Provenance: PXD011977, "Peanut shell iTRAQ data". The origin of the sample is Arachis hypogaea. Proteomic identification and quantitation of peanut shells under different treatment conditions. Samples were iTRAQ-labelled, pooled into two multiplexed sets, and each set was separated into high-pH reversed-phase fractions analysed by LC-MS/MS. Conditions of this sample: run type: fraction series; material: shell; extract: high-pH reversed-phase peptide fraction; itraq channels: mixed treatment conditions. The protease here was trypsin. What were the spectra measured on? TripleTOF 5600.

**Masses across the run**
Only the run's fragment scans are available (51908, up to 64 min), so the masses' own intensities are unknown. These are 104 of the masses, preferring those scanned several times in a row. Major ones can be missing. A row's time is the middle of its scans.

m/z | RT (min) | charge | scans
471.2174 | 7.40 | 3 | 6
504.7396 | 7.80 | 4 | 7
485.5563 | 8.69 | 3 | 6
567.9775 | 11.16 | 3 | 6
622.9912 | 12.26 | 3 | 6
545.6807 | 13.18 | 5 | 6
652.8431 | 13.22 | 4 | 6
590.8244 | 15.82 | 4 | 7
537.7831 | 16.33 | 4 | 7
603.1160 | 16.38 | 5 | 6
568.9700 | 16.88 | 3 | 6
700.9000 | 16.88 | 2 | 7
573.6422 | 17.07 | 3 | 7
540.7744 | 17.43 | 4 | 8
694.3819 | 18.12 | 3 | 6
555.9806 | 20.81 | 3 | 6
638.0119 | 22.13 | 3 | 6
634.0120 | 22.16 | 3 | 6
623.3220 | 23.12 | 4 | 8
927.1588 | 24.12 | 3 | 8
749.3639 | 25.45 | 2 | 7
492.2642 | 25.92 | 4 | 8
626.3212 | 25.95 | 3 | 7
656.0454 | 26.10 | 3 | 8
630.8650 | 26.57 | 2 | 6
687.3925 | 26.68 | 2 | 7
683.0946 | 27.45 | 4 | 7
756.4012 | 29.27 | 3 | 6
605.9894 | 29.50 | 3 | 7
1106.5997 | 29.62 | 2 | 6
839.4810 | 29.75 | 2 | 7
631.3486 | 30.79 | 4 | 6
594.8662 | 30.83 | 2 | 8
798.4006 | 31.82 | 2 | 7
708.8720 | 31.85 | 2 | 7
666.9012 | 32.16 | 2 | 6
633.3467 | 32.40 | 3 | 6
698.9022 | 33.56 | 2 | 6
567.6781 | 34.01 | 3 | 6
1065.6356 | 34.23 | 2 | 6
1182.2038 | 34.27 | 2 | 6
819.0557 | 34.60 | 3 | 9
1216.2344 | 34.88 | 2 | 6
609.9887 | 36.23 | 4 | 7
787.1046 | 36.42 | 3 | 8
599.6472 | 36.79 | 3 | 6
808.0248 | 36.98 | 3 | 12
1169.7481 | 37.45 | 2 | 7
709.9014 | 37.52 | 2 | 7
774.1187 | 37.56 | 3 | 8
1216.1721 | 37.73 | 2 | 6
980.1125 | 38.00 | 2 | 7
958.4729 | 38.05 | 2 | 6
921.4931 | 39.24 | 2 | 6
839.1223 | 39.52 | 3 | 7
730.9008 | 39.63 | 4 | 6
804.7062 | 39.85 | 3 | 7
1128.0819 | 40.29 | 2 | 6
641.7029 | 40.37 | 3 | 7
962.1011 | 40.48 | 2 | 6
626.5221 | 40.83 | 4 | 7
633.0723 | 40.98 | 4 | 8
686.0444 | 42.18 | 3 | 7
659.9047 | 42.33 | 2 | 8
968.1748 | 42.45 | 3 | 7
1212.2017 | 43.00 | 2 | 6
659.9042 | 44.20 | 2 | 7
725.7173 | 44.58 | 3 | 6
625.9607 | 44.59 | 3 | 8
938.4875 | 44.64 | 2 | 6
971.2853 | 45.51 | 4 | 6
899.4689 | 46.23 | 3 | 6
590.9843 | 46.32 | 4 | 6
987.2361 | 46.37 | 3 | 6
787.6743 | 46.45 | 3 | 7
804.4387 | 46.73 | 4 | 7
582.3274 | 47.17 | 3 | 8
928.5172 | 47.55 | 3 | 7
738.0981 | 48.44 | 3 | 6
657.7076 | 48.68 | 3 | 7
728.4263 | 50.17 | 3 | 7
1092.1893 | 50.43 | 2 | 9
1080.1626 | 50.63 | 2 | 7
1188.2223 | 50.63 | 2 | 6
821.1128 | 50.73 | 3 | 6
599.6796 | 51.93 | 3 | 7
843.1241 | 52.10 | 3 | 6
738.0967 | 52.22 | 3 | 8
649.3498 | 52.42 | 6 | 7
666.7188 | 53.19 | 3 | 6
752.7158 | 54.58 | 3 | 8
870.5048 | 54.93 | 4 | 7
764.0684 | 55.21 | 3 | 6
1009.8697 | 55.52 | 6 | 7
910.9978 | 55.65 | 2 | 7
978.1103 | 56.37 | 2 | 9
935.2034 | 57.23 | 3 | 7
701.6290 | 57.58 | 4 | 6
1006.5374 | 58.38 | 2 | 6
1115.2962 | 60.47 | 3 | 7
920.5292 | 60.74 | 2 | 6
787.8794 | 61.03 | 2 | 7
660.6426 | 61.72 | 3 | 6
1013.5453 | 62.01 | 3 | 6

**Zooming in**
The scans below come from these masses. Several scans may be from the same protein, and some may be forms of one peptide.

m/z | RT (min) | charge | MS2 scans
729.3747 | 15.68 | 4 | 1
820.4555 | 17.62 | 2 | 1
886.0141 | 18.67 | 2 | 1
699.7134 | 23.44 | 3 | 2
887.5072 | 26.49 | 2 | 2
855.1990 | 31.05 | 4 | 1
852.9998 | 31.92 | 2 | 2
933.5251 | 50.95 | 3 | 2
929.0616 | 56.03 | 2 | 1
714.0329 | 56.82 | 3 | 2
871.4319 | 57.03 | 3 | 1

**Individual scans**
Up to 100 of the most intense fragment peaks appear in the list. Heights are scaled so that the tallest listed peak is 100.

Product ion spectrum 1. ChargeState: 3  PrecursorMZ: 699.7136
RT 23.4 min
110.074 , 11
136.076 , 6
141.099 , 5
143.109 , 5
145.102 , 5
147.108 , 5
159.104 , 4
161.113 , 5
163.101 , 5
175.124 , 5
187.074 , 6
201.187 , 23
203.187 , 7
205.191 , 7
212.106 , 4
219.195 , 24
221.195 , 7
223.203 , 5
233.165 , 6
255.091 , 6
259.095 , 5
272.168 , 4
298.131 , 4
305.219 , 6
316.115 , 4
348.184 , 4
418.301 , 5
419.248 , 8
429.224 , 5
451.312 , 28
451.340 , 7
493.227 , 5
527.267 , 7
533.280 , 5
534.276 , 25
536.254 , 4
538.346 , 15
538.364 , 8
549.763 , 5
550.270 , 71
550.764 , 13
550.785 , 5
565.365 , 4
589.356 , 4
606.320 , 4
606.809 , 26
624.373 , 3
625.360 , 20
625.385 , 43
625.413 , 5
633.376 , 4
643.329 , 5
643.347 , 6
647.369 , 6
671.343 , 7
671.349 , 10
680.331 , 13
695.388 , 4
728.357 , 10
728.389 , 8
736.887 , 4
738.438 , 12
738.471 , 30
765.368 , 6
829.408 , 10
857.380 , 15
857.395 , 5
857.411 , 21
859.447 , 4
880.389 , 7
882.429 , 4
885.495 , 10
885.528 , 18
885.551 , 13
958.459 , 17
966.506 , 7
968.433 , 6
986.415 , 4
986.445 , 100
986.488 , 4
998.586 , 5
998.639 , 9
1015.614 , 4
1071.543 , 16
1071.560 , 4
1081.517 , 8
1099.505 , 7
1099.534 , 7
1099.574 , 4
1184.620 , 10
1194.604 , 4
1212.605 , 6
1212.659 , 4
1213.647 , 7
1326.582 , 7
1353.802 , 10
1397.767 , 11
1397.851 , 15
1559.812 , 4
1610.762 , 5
Identified fragments: {"y1 +K(+304.21)": 451.312, "y2 +S": 538.346, "y3 +S": 625.385, "y4 +L": 738.471, "y5 +F": 885.528, "b1 +(+304.21)-N": 419.248, "b2 +D": 534.276, "b3 +H": 671.343, "b4 +G": 728.357, "b5 +E": 857.411, "b6 +E": 986.445, "b7 +L": 1099.534, "b7++": 550.270, "b8 +L": 1212.605, "b8++": 606.809, "b10++ +FL": 736.887, "b11 +S": 1559.812, "b6-H2O": 968.433, "b7-H2O": 1081.517, "b8-H2O": 1194.604, "b10-NH3++": 728.389, "a3": 643.347, "a5": 829.408, "a8": 1184.620, "internal GEE": 316.115, "imm(H)": 110.074}
Match: (+304.21)-NDHGEELLFLSSK(+304.21)
Posterior probability: 0.99

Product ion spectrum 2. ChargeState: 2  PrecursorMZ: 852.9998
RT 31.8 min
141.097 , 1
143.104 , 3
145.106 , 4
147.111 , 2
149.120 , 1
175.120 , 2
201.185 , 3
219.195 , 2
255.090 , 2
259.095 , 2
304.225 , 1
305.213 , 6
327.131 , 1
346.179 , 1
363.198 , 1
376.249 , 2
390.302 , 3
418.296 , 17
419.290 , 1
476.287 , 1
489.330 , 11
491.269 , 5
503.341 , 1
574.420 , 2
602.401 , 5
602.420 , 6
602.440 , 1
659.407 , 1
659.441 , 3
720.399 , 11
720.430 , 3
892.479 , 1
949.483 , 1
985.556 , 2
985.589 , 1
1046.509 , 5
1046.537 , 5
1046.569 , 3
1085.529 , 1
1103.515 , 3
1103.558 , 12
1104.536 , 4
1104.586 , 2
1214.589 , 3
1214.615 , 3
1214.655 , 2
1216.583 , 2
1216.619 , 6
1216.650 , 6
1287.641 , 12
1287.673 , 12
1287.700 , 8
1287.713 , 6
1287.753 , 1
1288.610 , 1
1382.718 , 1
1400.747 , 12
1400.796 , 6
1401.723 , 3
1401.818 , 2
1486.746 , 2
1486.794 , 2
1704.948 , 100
Identified fragments: {"y1 +R": 175.120, "y3 +TS": 363.198, "y4 +L": 476.287, "y6 +LM": 720.399, "y9 +GGD": 949.483, "y10 +P": 1046.537, "y11 +G": 1103.558, "y12 +L": 1216.650, "y13 +A": 1287.673, "b1 +(+304.21)-I": 418.296, "b2 +A": 489.330, "b3 +L": 602.420, "b4 +G": 659.441, "b8": 985.556, "y3-NH3": 346.179, "y11-H2O": 1085.529, "a1": 390.302, "a3": 574.420, "internal PGGD": 327.131, "whole tag": 305.213}
Match: (+304.21)-IALGPGGDLMLTSR
Posterior probability: 0.99

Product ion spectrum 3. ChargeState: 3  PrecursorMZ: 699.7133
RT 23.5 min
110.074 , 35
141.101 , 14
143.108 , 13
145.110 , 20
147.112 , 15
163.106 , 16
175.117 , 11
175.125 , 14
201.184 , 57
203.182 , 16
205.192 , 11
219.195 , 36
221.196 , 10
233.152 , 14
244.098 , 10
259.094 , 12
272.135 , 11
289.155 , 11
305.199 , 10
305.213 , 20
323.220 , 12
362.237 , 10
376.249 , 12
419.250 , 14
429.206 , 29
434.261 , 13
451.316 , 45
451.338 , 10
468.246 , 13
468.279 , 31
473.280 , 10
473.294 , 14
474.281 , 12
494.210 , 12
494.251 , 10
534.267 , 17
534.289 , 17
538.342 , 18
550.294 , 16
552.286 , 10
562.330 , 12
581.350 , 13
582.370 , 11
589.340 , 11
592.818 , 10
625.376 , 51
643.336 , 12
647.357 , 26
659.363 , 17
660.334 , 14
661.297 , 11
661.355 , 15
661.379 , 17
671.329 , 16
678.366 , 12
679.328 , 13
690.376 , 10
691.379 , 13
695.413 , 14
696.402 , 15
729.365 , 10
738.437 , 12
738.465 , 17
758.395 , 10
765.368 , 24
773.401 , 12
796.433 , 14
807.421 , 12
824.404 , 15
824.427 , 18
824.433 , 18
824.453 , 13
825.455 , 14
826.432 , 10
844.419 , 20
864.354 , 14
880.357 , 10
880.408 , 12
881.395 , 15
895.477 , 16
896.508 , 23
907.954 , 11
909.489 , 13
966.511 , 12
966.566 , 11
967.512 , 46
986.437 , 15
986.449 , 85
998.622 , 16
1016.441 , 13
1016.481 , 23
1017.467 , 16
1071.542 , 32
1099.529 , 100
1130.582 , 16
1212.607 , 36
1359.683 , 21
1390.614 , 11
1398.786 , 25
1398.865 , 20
Same precursor as scan 1 and at about the same time. Shared peaks include scan 1's b3, b6, b7, b8, y1, y2, y3 and y4.
Identified fragments: {"y1 +K(+304.21)": 451.316, "y2 +S": 538.342, "y3 +S": 625.376, "y4 +L": 738.465, "y6 +LF": 998.622, "b1 +(+304.21)-N": 419.250, "b2 +D": 534.289, "b3 +H": 671.329, "b5++ +GE": 429.206, "b6 +E": 986.449, "b7 +L": 1099.529, "b8 +L": 1212.607, "b9 +F": 1359.683, "y5-H2O++": 434.261, "a3": 643.336, "a7": 1071.542, "imm(H)": 110.074, "whole tag": 305.213}
Match: (+304.21)-NDHGEELLFLSSK(+304.21)
Posterior probability: 0.99

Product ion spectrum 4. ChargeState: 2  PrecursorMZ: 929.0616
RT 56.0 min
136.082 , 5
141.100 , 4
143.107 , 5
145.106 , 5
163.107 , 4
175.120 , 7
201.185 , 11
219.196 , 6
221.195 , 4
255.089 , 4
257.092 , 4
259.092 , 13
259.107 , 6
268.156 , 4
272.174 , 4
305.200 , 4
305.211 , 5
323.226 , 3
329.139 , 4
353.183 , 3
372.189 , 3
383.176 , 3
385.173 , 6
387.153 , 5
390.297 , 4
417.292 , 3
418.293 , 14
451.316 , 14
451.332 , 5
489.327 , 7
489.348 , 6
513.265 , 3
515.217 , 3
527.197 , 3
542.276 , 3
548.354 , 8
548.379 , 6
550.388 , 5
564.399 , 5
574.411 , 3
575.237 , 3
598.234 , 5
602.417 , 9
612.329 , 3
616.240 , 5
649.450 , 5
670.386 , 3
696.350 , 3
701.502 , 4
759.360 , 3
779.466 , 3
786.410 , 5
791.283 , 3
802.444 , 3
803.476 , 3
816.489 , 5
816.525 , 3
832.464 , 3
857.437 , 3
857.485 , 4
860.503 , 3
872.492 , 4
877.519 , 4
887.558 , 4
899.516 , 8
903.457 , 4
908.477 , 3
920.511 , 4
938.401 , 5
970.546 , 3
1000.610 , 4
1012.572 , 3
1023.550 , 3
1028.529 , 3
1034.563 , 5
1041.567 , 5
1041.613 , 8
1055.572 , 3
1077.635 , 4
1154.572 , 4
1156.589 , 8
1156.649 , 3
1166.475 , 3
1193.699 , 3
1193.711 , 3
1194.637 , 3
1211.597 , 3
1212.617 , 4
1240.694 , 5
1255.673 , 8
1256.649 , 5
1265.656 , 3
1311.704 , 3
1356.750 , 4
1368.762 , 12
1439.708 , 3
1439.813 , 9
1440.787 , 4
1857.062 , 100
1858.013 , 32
Identified fragments: {"y1 +R": 175.120, "y6": 786.410, "y8 +LA": 970.546, "y9 +A": 1041.567, "y10 +D": 1156.589, "y11 +V": 1255.673, "y12 +L": 1368.762, "y13 +A": 1439.813, "b1 +(+304.21)-I": 418.293, "b2 +A": 489.327, "b3 +L": 602.417, "b5 +VD": 816.525, "b6 +A": 887.558, "a1": 390.297, "whole tag": 305.211}
Match: (+304.21)-IALVDALAQQIQNR
Posterior probability: 0.99

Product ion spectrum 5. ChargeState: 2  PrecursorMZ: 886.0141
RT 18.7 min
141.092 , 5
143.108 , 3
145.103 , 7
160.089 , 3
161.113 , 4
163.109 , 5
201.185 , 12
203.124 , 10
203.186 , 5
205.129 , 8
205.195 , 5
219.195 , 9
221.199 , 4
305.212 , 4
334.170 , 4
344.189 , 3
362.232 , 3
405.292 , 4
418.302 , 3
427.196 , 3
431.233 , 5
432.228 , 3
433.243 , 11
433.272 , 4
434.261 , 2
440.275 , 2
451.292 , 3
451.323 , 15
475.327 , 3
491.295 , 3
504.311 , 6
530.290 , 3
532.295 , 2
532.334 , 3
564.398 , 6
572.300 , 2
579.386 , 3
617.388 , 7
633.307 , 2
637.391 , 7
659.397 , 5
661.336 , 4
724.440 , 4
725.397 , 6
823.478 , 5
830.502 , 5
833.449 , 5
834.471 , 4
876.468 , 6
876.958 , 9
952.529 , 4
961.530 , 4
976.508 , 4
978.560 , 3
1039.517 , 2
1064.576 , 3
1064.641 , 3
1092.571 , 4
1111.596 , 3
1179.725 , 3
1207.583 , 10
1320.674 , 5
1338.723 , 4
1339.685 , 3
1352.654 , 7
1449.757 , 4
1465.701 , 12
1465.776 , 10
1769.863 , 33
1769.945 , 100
Identified fragments: {"y1 +K(+304.21)": 451.323, "y2 +L": 564.398, "y9": 1338.723, "b1 +(+304.21)-Q": 433.272, "b2 +A": 504.311, "b3 +L": 617.388, "b6 +TDQ": 961.530, "b7 +M": 1092.571, "b8 +D": 1207.583, "b9 +L": 1320.674, "a7": 1064.576, "whole tag": 305.212}
Match: (+304.21)-QALTDQMDLK(+304.21)
Posterior probability: 0.90

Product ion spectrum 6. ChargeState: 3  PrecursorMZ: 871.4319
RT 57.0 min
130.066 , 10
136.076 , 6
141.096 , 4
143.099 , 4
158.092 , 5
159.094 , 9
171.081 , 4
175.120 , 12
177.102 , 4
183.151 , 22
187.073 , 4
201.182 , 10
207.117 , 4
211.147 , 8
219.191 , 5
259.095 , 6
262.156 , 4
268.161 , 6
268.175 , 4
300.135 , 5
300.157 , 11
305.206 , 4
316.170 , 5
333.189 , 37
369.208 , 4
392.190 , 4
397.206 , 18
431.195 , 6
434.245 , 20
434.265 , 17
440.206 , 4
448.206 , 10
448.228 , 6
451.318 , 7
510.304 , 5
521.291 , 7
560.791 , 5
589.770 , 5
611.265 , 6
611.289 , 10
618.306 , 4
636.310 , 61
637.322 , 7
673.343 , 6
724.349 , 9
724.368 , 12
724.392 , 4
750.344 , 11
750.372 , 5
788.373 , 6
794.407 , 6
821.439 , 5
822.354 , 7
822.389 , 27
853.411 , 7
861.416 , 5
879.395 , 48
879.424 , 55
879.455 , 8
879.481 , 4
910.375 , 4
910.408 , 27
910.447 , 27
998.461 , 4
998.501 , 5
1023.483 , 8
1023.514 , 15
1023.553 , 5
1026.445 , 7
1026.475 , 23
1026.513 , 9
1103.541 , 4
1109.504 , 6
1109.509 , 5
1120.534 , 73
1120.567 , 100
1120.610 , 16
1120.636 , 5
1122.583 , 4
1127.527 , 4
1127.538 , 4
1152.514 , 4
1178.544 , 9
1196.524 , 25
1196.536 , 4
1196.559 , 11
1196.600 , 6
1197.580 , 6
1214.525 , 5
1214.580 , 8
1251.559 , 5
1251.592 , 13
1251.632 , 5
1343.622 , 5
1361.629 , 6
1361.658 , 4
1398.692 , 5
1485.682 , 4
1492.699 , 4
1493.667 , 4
Identified fragments: {"y1 +R": 175.120, "y2 +S": 262.156, "y3 +A": 333.189, "y5 +YD": 611.289, "y6 +L": 724.368, "y7 +E": 853.411, "y8 +G": 910.408, "y9 +L": 1023.514, "y10 +P": 1120.567, "y10++": 560.791, "y11 +M": 1251.592, "y12 +F": 1398.692, "y13 +S": 1485.682, "b2 +(+304.21)-ES": 521.291, "b3 +D": 636.310, "b4 +W": 822.389, "b5 +G": 879.424, "b6 +F": 1026.475, "b7 +T": 1127.527, "b8 +S": 1214.580, "b9 +F": 1361.629, "b10 +M": 1492.699, "y1-NH3": 158.092, "y4-NH3": 431.195, "y10-NH3": 1103.541, "b3-H2O": 618.306, "b5-H2O": 861.416, "b7-H2O": 1109.509, "b8-H2O": 1196.559, "b9-H2O": 1343.622, "a4": 794.407, "internal GE": 187.073, "internal LGE": 300.157, "imm(Y)": 136.076, "imm(W)": 159.094}
Match: (+304.21)-ESDWGFTSFMPLGELYDASR
Posterior probability: 0.99

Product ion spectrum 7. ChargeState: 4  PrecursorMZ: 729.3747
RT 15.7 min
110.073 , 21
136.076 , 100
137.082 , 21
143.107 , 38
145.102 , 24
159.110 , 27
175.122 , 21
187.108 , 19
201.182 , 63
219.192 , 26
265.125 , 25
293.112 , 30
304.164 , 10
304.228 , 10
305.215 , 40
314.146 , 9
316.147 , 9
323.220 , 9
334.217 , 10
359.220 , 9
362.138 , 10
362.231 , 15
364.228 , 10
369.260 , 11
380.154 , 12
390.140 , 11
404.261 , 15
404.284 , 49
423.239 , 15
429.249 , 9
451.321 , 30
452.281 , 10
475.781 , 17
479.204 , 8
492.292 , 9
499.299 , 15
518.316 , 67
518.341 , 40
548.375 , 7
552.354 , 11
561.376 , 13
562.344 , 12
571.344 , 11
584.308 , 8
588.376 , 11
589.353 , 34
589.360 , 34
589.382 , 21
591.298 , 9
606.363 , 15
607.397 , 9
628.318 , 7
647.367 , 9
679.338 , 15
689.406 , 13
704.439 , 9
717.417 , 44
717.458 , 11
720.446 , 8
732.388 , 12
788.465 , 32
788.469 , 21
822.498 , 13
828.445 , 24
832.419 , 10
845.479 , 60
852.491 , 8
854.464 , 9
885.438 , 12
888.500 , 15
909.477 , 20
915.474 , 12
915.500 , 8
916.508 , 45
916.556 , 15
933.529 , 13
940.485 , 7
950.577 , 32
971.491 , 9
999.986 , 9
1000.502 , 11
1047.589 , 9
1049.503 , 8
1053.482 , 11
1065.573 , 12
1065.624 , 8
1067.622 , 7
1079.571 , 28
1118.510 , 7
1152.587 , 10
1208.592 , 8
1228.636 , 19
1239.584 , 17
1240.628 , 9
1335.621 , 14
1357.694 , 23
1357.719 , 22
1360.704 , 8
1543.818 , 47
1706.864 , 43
Identified fragments: {"y1 +R": 175.122, "y4 +TNK(+304.21)": 822.498, "y5 +Q": 950.577, "y5++": 475.781, "y7 +YD": 1228.636, "y8 +E": 1357.694, "y10 +SV": 1543.818, "y11 +Y": 1706.864, "y13++ +YE": 999.986, "b1 +(+304.21)-V": 404.284, "b2 +N": 518.316, "b3 +A": 589.360, "b4 +Q": 717.417, "b5 +A": 788.465, "b6 +G": 845.479, "b7 +A": 916.508, "b8 +Y": 1079.571, "y3-NH3": 704.439, "y5-NH3": 933.529, "y6-H2O": 1047.589, "b3-H2O": 571.344, "b6-NH3": 828.445, "a3": 561.376, "internal SV": 187.108, "internal YE": 293.112, "internal NAQ": 314.146, "internal SVE": 316.147, "imm(Y)": 136.076}
Match: (+304.21)-VNAQAGAYEYSVEYDQTNK(+304.21)R
Posterior probability: 0.99

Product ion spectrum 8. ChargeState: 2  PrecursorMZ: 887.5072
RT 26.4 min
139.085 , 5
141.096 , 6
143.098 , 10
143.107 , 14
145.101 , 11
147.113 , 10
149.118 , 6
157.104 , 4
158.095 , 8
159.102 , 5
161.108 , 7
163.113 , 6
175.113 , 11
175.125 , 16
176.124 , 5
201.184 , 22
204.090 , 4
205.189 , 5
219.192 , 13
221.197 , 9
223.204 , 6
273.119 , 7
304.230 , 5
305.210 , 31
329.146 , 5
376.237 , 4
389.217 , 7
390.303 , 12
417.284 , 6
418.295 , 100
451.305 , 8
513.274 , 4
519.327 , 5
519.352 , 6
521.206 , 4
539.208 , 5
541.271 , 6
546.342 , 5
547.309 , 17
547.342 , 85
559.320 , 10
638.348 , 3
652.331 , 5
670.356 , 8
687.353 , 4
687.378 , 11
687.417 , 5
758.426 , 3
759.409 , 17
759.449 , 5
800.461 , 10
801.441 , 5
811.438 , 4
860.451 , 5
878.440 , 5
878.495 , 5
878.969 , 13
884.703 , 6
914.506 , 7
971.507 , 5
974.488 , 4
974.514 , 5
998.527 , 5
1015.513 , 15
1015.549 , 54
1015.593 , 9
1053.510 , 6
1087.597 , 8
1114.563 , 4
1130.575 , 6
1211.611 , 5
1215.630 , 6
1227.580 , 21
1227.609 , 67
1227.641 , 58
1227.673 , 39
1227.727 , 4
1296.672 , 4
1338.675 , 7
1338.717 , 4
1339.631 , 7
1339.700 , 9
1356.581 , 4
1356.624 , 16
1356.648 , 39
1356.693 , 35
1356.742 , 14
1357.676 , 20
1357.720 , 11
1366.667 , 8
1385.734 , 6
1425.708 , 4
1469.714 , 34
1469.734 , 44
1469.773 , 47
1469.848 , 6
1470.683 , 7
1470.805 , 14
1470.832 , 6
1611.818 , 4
Identified fragments: {"y3 +VDR": 389.217, "y5 +GL": 559.320, "y6 +Q": 687.378, "y7 +L": 800.461, "y8 +N": 914.506, "y9 +T": 1015.549, "y10 +D": 1130.575, "y11 +P": 1227.641, "y12 +E": 1356.693, "b1 +(+304.21)-I": 418.295, "b2 +E": 547.342, "b4 +PD": 759.409, "b5 +T": 860.451, "b6 +N": 974.514, "b7 +L": 1087.597, "b8 +Q": 1215.630, "b10 +GL": 1385.734, "y1-NH3": 158.095, "y2-NH3": 273.119, "y6-NH3": 670.356, "y9-NH3": 998.527, "y12-H2O": 1338.675, "y12-NH3": 1339.631, "a1": 390.303, "a2": 519.352, "precursor-H2O++": 878.495, "precursor-NH3++": 878.969, "whole tag": 305.210}
Match: (+304.21)-IEPDTNLQGLVDR
Posterior probability: 0.99

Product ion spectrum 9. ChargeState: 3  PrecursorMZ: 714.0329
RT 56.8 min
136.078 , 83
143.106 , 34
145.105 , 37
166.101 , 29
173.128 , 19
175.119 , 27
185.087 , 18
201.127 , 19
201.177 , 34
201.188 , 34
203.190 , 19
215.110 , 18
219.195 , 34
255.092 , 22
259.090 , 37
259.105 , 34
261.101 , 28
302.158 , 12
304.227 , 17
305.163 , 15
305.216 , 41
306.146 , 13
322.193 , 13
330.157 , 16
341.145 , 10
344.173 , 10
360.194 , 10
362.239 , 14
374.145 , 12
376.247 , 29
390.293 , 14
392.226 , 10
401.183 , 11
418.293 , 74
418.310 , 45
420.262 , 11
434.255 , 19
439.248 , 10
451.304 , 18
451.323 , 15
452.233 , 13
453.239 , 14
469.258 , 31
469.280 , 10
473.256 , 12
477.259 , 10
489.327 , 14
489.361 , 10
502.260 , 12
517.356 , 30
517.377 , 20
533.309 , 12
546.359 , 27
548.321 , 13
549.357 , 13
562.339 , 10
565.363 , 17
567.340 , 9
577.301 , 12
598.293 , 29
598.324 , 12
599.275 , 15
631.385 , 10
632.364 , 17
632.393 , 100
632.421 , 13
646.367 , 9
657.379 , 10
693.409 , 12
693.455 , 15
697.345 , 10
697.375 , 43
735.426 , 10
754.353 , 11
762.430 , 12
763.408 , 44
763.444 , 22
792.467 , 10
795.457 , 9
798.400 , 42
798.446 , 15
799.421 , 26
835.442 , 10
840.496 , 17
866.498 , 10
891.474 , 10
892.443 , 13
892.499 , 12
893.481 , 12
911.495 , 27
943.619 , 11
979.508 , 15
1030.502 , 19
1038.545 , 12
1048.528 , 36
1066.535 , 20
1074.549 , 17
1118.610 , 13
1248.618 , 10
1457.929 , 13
Identified fragments: {"y1 +R": 175.119, "y2 +F": 322.193, "y3 +F": 469.258, "y4 +E": 598.293, "y5 +V": 697.375, "y6 +T": 798.400, "y7 +L": 911.495, "y8 +Y": 1074.549, "y10 +SS": 1248.618, "b1 +(+304.21)-L": 418.293, "b2 +V": 517.356, "b3 +D": 632.393, "b4 +M": 763.444, "b6 +ES": 979.508, "b7 +S": 1066.535, "y2-NH3": 305.163, "y3-NH3": 452.233, "y7-H2O": 893.481, "b7-H2O": 1048.528, "a2": 489.361, "a7": 1038.545, "imm(Y)": 136.078}
Match: (+304.21)-LVDMESSYLTVEFFR
Posterior probability: 0.99

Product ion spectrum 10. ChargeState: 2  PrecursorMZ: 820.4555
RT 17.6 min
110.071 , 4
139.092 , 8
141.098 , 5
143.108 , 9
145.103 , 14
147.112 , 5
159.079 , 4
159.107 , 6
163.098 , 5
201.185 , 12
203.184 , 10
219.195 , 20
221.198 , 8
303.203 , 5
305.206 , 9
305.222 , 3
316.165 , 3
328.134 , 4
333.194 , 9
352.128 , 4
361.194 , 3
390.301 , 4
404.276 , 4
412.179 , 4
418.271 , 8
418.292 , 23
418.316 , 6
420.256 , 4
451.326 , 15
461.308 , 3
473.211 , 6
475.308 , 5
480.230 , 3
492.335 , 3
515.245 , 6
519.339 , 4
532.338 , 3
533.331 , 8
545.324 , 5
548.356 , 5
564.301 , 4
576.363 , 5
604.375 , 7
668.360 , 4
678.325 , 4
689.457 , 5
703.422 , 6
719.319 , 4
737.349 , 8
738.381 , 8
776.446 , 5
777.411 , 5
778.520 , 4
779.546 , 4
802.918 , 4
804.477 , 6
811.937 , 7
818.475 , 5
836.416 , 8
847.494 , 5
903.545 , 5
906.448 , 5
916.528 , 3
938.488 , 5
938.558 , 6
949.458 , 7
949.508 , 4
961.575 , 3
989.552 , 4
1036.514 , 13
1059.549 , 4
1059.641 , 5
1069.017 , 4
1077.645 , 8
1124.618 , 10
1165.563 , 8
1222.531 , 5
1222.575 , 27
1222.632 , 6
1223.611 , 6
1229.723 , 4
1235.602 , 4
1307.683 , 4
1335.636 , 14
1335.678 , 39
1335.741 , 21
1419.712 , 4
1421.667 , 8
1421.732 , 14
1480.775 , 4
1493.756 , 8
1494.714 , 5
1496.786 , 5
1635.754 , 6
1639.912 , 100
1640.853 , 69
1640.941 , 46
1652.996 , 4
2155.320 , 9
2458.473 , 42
Identified fragments: {"y3 +GTR": 333.194, "y7": 737.349, "y8 +V": 836.416, "y9 +L": 949.508, "y10 +S": 1036.514, "y11 +E": 1165.563, "y12 +G": 1222.575, "b1 +(+304.21)-L": 418.292, "b5": 804.477, "b6 +V": 903.545, "b10": 1307.683, "y3-NH3": 316.165, "y7-H2O": 719.319, "a1": 390.301, "a3": 576.363, "precursor-NH3++": 811.937}
Match: (+304.21)-LGESLVSTSEGTR
Posterior probability: 0.90

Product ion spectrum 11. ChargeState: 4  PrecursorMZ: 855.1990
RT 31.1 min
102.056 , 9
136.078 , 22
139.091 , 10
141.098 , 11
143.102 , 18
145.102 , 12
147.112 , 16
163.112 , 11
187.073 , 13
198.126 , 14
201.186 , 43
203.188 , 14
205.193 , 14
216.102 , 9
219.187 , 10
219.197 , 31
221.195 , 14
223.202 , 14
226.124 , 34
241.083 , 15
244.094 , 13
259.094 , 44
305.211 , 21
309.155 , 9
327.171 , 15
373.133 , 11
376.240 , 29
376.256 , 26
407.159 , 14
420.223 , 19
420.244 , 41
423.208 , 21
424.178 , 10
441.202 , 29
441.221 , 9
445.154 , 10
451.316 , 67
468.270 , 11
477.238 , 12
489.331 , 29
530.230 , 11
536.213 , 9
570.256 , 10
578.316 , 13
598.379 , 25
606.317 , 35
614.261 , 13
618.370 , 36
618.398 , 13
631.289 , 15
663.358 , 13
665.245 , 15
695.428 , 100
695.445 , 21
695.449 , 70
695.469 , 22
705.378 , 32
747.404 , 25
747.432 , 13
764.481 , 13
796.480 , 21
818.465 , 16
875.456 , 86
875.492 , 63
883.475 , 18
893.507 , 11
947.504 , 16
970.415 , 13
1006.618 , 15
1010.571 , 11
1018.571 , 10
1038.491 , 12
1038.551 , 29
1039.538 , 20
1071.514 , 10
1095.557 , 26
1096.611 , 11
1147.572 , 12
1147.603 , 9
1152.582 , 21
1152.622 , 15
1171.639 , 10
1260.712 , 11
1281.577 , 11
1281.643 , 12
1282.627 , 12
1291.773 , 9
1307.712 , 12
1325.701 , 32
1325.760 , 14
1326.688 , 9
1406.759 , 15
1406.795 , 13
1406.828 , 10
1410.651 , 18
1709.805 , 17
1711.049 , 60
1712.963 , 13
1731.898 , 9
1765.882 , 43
Identified fragments: {"y1 +K(+304.21)": 451.316, "y2 +F": 598.379, "y3 +P": 695.445, "y4 +T": 796.480, "y7 +FNN": 1171.639, "y9 +PG": 1325.701, "y9++": 663.358, "y13": 1765.882, "y13++": 883.475, "b1 +(+304.21)-A": 376.256, "b2 +L": 489.331, "b3 +E": 618.370, "b4 +E": 747.432, "b5 +Q": 875.492, "b6 +Y": 1038.551, "b7 +G": 1095.557, "b8 +G": 1152.582, "b9 +E": 1281.643, "b10 +E": 1410.651, "y5-NH3": 893.507, "y8-NH3++": 606.317, "y9-H2O": 1307.712, "internal GGE": 244.094, "internal GGEE": 373.133, "internal GEEE": 445.154, "internal PGFNN": 530.230, "imm(Y)": 136.078, "whole tag": 305.211}
Match: (+304.21)-ALEEQYGGEEELPQTNPGFNNTPFK(+304.21)
Posterior probability: 0.99

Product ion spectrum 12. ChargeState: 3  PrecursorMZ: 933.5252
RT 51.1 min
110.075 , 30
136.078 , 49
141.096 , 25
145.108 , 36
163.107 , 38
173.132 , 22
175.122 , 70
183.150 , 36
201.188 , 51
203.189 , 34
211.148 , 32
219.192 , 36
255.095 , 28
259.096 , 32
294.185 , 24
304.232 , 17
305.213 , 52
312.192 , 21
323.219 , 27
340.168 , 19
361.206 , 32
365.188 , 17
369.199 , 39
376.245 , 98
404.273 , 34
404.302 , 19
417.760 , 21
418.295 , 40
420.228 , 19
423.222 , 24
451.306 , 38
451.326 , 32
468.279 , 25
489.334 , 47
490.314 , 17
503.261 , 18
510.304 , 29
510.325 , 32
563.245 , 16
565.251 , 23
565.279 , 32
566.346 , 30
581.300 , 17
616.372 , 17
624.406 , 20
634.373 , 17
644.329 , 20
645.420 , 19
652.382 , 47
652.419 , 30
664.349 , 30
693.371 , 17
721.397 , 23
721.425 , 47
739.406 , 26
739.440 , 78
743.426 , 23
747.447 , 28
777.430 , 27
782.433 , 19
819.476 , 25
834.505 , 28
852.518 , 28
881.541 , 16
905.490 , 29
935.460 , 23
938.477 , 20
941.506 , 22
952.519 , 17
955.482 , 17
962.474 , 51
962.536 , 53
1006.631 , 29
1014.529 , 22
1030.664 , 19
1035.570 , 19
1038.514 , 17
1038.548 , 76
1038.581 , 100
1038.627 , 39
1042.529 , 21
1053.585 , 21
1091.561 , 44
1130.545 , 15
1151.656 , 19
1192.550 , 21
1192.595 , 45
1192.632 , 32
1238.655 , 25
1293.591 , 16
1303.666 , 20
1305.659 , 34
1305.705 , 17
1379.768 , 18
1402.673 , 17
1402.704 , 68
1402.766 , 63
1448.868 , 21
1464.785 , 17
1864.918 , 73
Identified fragments: {"y1 +R": 175.122, "y4 +NFE": 565.279, "y5 +V": 664.349, "y6 +I": 777.430, "y7 +Q": 905.490, "y9 +EG": 1091.561, "y10 +T": 1192.595, "y11 +L": 1305.659, "y12 +P": 1402.766, "y17++": 938.477, "b1 +(+304.21)-A": 376.245, "b2 +I": 489.334, "b4 +YS": 739.440, "b5 +I": 852.518, "b7 +AD": 1038.581, "b8 +I": 1151.656, "y11-H2O++": 644.329, "y12-NH3++": 693.371, "b4-H2O": 721.425, "b5-H2O": 834.505, "a3": 624.406, "internal TPL-H2O": 294.185, "internal TPL": 312.192, "imm(Y)": 136.078, "whole tag": 305.213}
Match: (+304.21)-AIYSIADISGTPLTEGQIVNFER
Posterior probability: 0.99

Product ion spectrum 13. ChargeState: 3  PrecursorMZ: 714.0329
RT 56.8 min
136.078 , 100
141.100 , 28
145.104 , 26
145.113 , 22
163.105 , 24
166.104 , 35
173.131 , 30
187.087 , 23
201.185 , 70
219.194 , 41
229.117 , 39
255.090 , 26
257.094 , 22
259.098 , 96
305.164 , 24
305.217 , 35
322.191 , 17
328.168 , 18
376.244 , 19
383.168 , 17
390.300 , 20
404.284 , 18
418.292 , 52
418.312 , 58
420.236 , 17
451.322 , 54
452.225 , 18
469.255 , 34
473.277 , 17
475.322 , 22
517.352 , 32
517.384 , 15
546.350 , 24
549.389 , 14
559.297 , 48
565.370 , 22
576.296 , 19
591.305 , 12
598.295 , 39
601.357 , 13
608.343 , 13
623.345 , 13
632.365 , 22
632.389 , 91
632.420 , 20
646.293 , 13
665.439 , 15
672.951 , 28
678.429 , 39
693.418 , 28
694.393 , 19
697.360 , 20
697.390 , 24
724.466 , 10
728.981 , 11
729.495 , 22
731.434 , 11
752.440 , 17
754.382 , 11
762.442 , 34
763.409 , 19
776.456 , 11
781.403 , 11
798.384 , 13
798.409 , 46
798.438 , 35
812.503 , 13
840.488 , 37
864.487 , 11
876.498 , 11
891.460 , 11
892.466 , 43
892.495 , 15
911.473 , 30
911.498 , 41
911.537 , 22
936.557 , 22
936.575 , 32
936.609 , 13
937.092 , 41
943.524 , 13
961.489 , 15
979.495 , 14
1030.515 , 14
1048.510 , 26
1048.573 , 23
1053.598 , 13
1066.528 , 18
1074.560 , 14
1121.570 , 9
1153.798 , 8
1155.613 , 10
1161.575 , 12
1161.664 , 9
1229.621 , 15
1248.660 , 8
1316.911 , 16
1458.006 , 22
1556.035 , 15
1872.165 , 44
The same precursor as scan 9 and at about the same time. Recurring here: scan 9's b7, y2, y3, y4, y5, y6, y7 and y8.
Identified fragments: {"y2 +FR": 322.191, "y3 +F": 469.255, "y4 +E": 598.295, "y5 +V": 697.360, "y6 +T": 798.409, "y7 +L": 911.498, "y8 +Y": 1074.560, "y9 +S": 1161.575, "b1 +(+304.21)-L": 418.292, "b2 +V": 517.352, "b3 +D": 632.389, "b5 +ME": 892.466, "b6 +S": 979.495, "b7 +S": 1066.528, "b8 +Y": 1229.621, "y2-NH3": 305.164, "y3-NH3": 452.225, "y6-NH3": 781.403, "b6-H2O": 961.489, "b7-H2O": 1048.510, "a1": 390.300, "imm(Y)": 136.078}
Match: (+304.21)-LVDMESSYLTVEFFR
Posterior probability: 0.99

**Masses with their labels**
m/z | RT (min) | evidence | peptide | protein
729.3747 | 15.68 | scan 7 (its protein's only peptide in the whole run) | (+304.21)-VNAQAGAYEYSVEYDQTNK(+304.21)R | MPN domain-containing protein (A0A444XYF5) (rests on one peptide)
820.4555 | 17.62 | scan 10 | (+304.21)-LGESLVSTSEGTR | dynamin GTPase (A0A445C0J8)
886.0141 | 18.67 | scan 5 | (+304.21)-QALTDQMDLK(+304.21) | ADP-ribosylation factor-like protein (A0A444WUB1)
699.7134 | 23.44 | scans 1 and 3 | (+304.21)-NDHGEELLFLSSK(+304.21) | glucose-6-phosphate 1-epimerase (A0A445DHQ6)
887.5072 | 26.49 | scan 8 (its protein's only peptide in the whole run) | (+304.21)-IEPDTNLQGLVDR | RING-type domain-containing protein (A0A444XA30) (rests on one peptide)
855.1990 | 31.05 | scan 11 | (+304.21)-ALEEQYGGEEELPQTNPGFNNTPFK(+304.21) | ubiquitinyl hydrolase 1 (A0A445C4I0)
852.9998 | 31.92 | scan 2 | (+304.21)-IALGPGGDLMLTSR | glucose-6-phosphate 1-epimerase (A0A445DHQ6)
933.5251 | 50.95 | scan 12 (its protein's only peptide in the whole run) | (+304.21)-AIYSIADISGTPLTEGQIVNFER | ycf2 (rests on one peptide)
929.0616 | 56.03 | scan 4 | (+304.21)-IALVDALAQQIQNR | dynamin GTPase (A0A445C0J8)
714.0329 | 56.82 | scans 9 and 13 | (+304.21)-LVDMESSYLTVEFFR | Dynamin-related protein 1E (A0A444XEG6)
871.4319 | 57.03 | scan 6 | (+304.21)-ESDWGFTSFMPLGELYDASR | ubiquitinyl hydrolase 1 (A0A445C4I0)

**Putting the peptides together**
- Scans 1, 2 and 3: 2 peptides of glucose-6-phosphate 1-epimerase (Ahy_A04g020443, A0A445DHQ6). These scans cover residues 62-74 and 154-167 of its 345 residues.
- Scans 4 and 10: 2 peptides of dynamin GTPase (Ahy_A08g040720, A0A445C0J8). These scans cover residues 286-299 and 325-337 of its 999 residues.
- Scans 6 and 11: 2 peptides of ubiquitinyl hydrolase 1 (Ahy_A07g031608, A0A445C4I0). These scans cover residues 146-165 and 484-508 of its 1173 residues.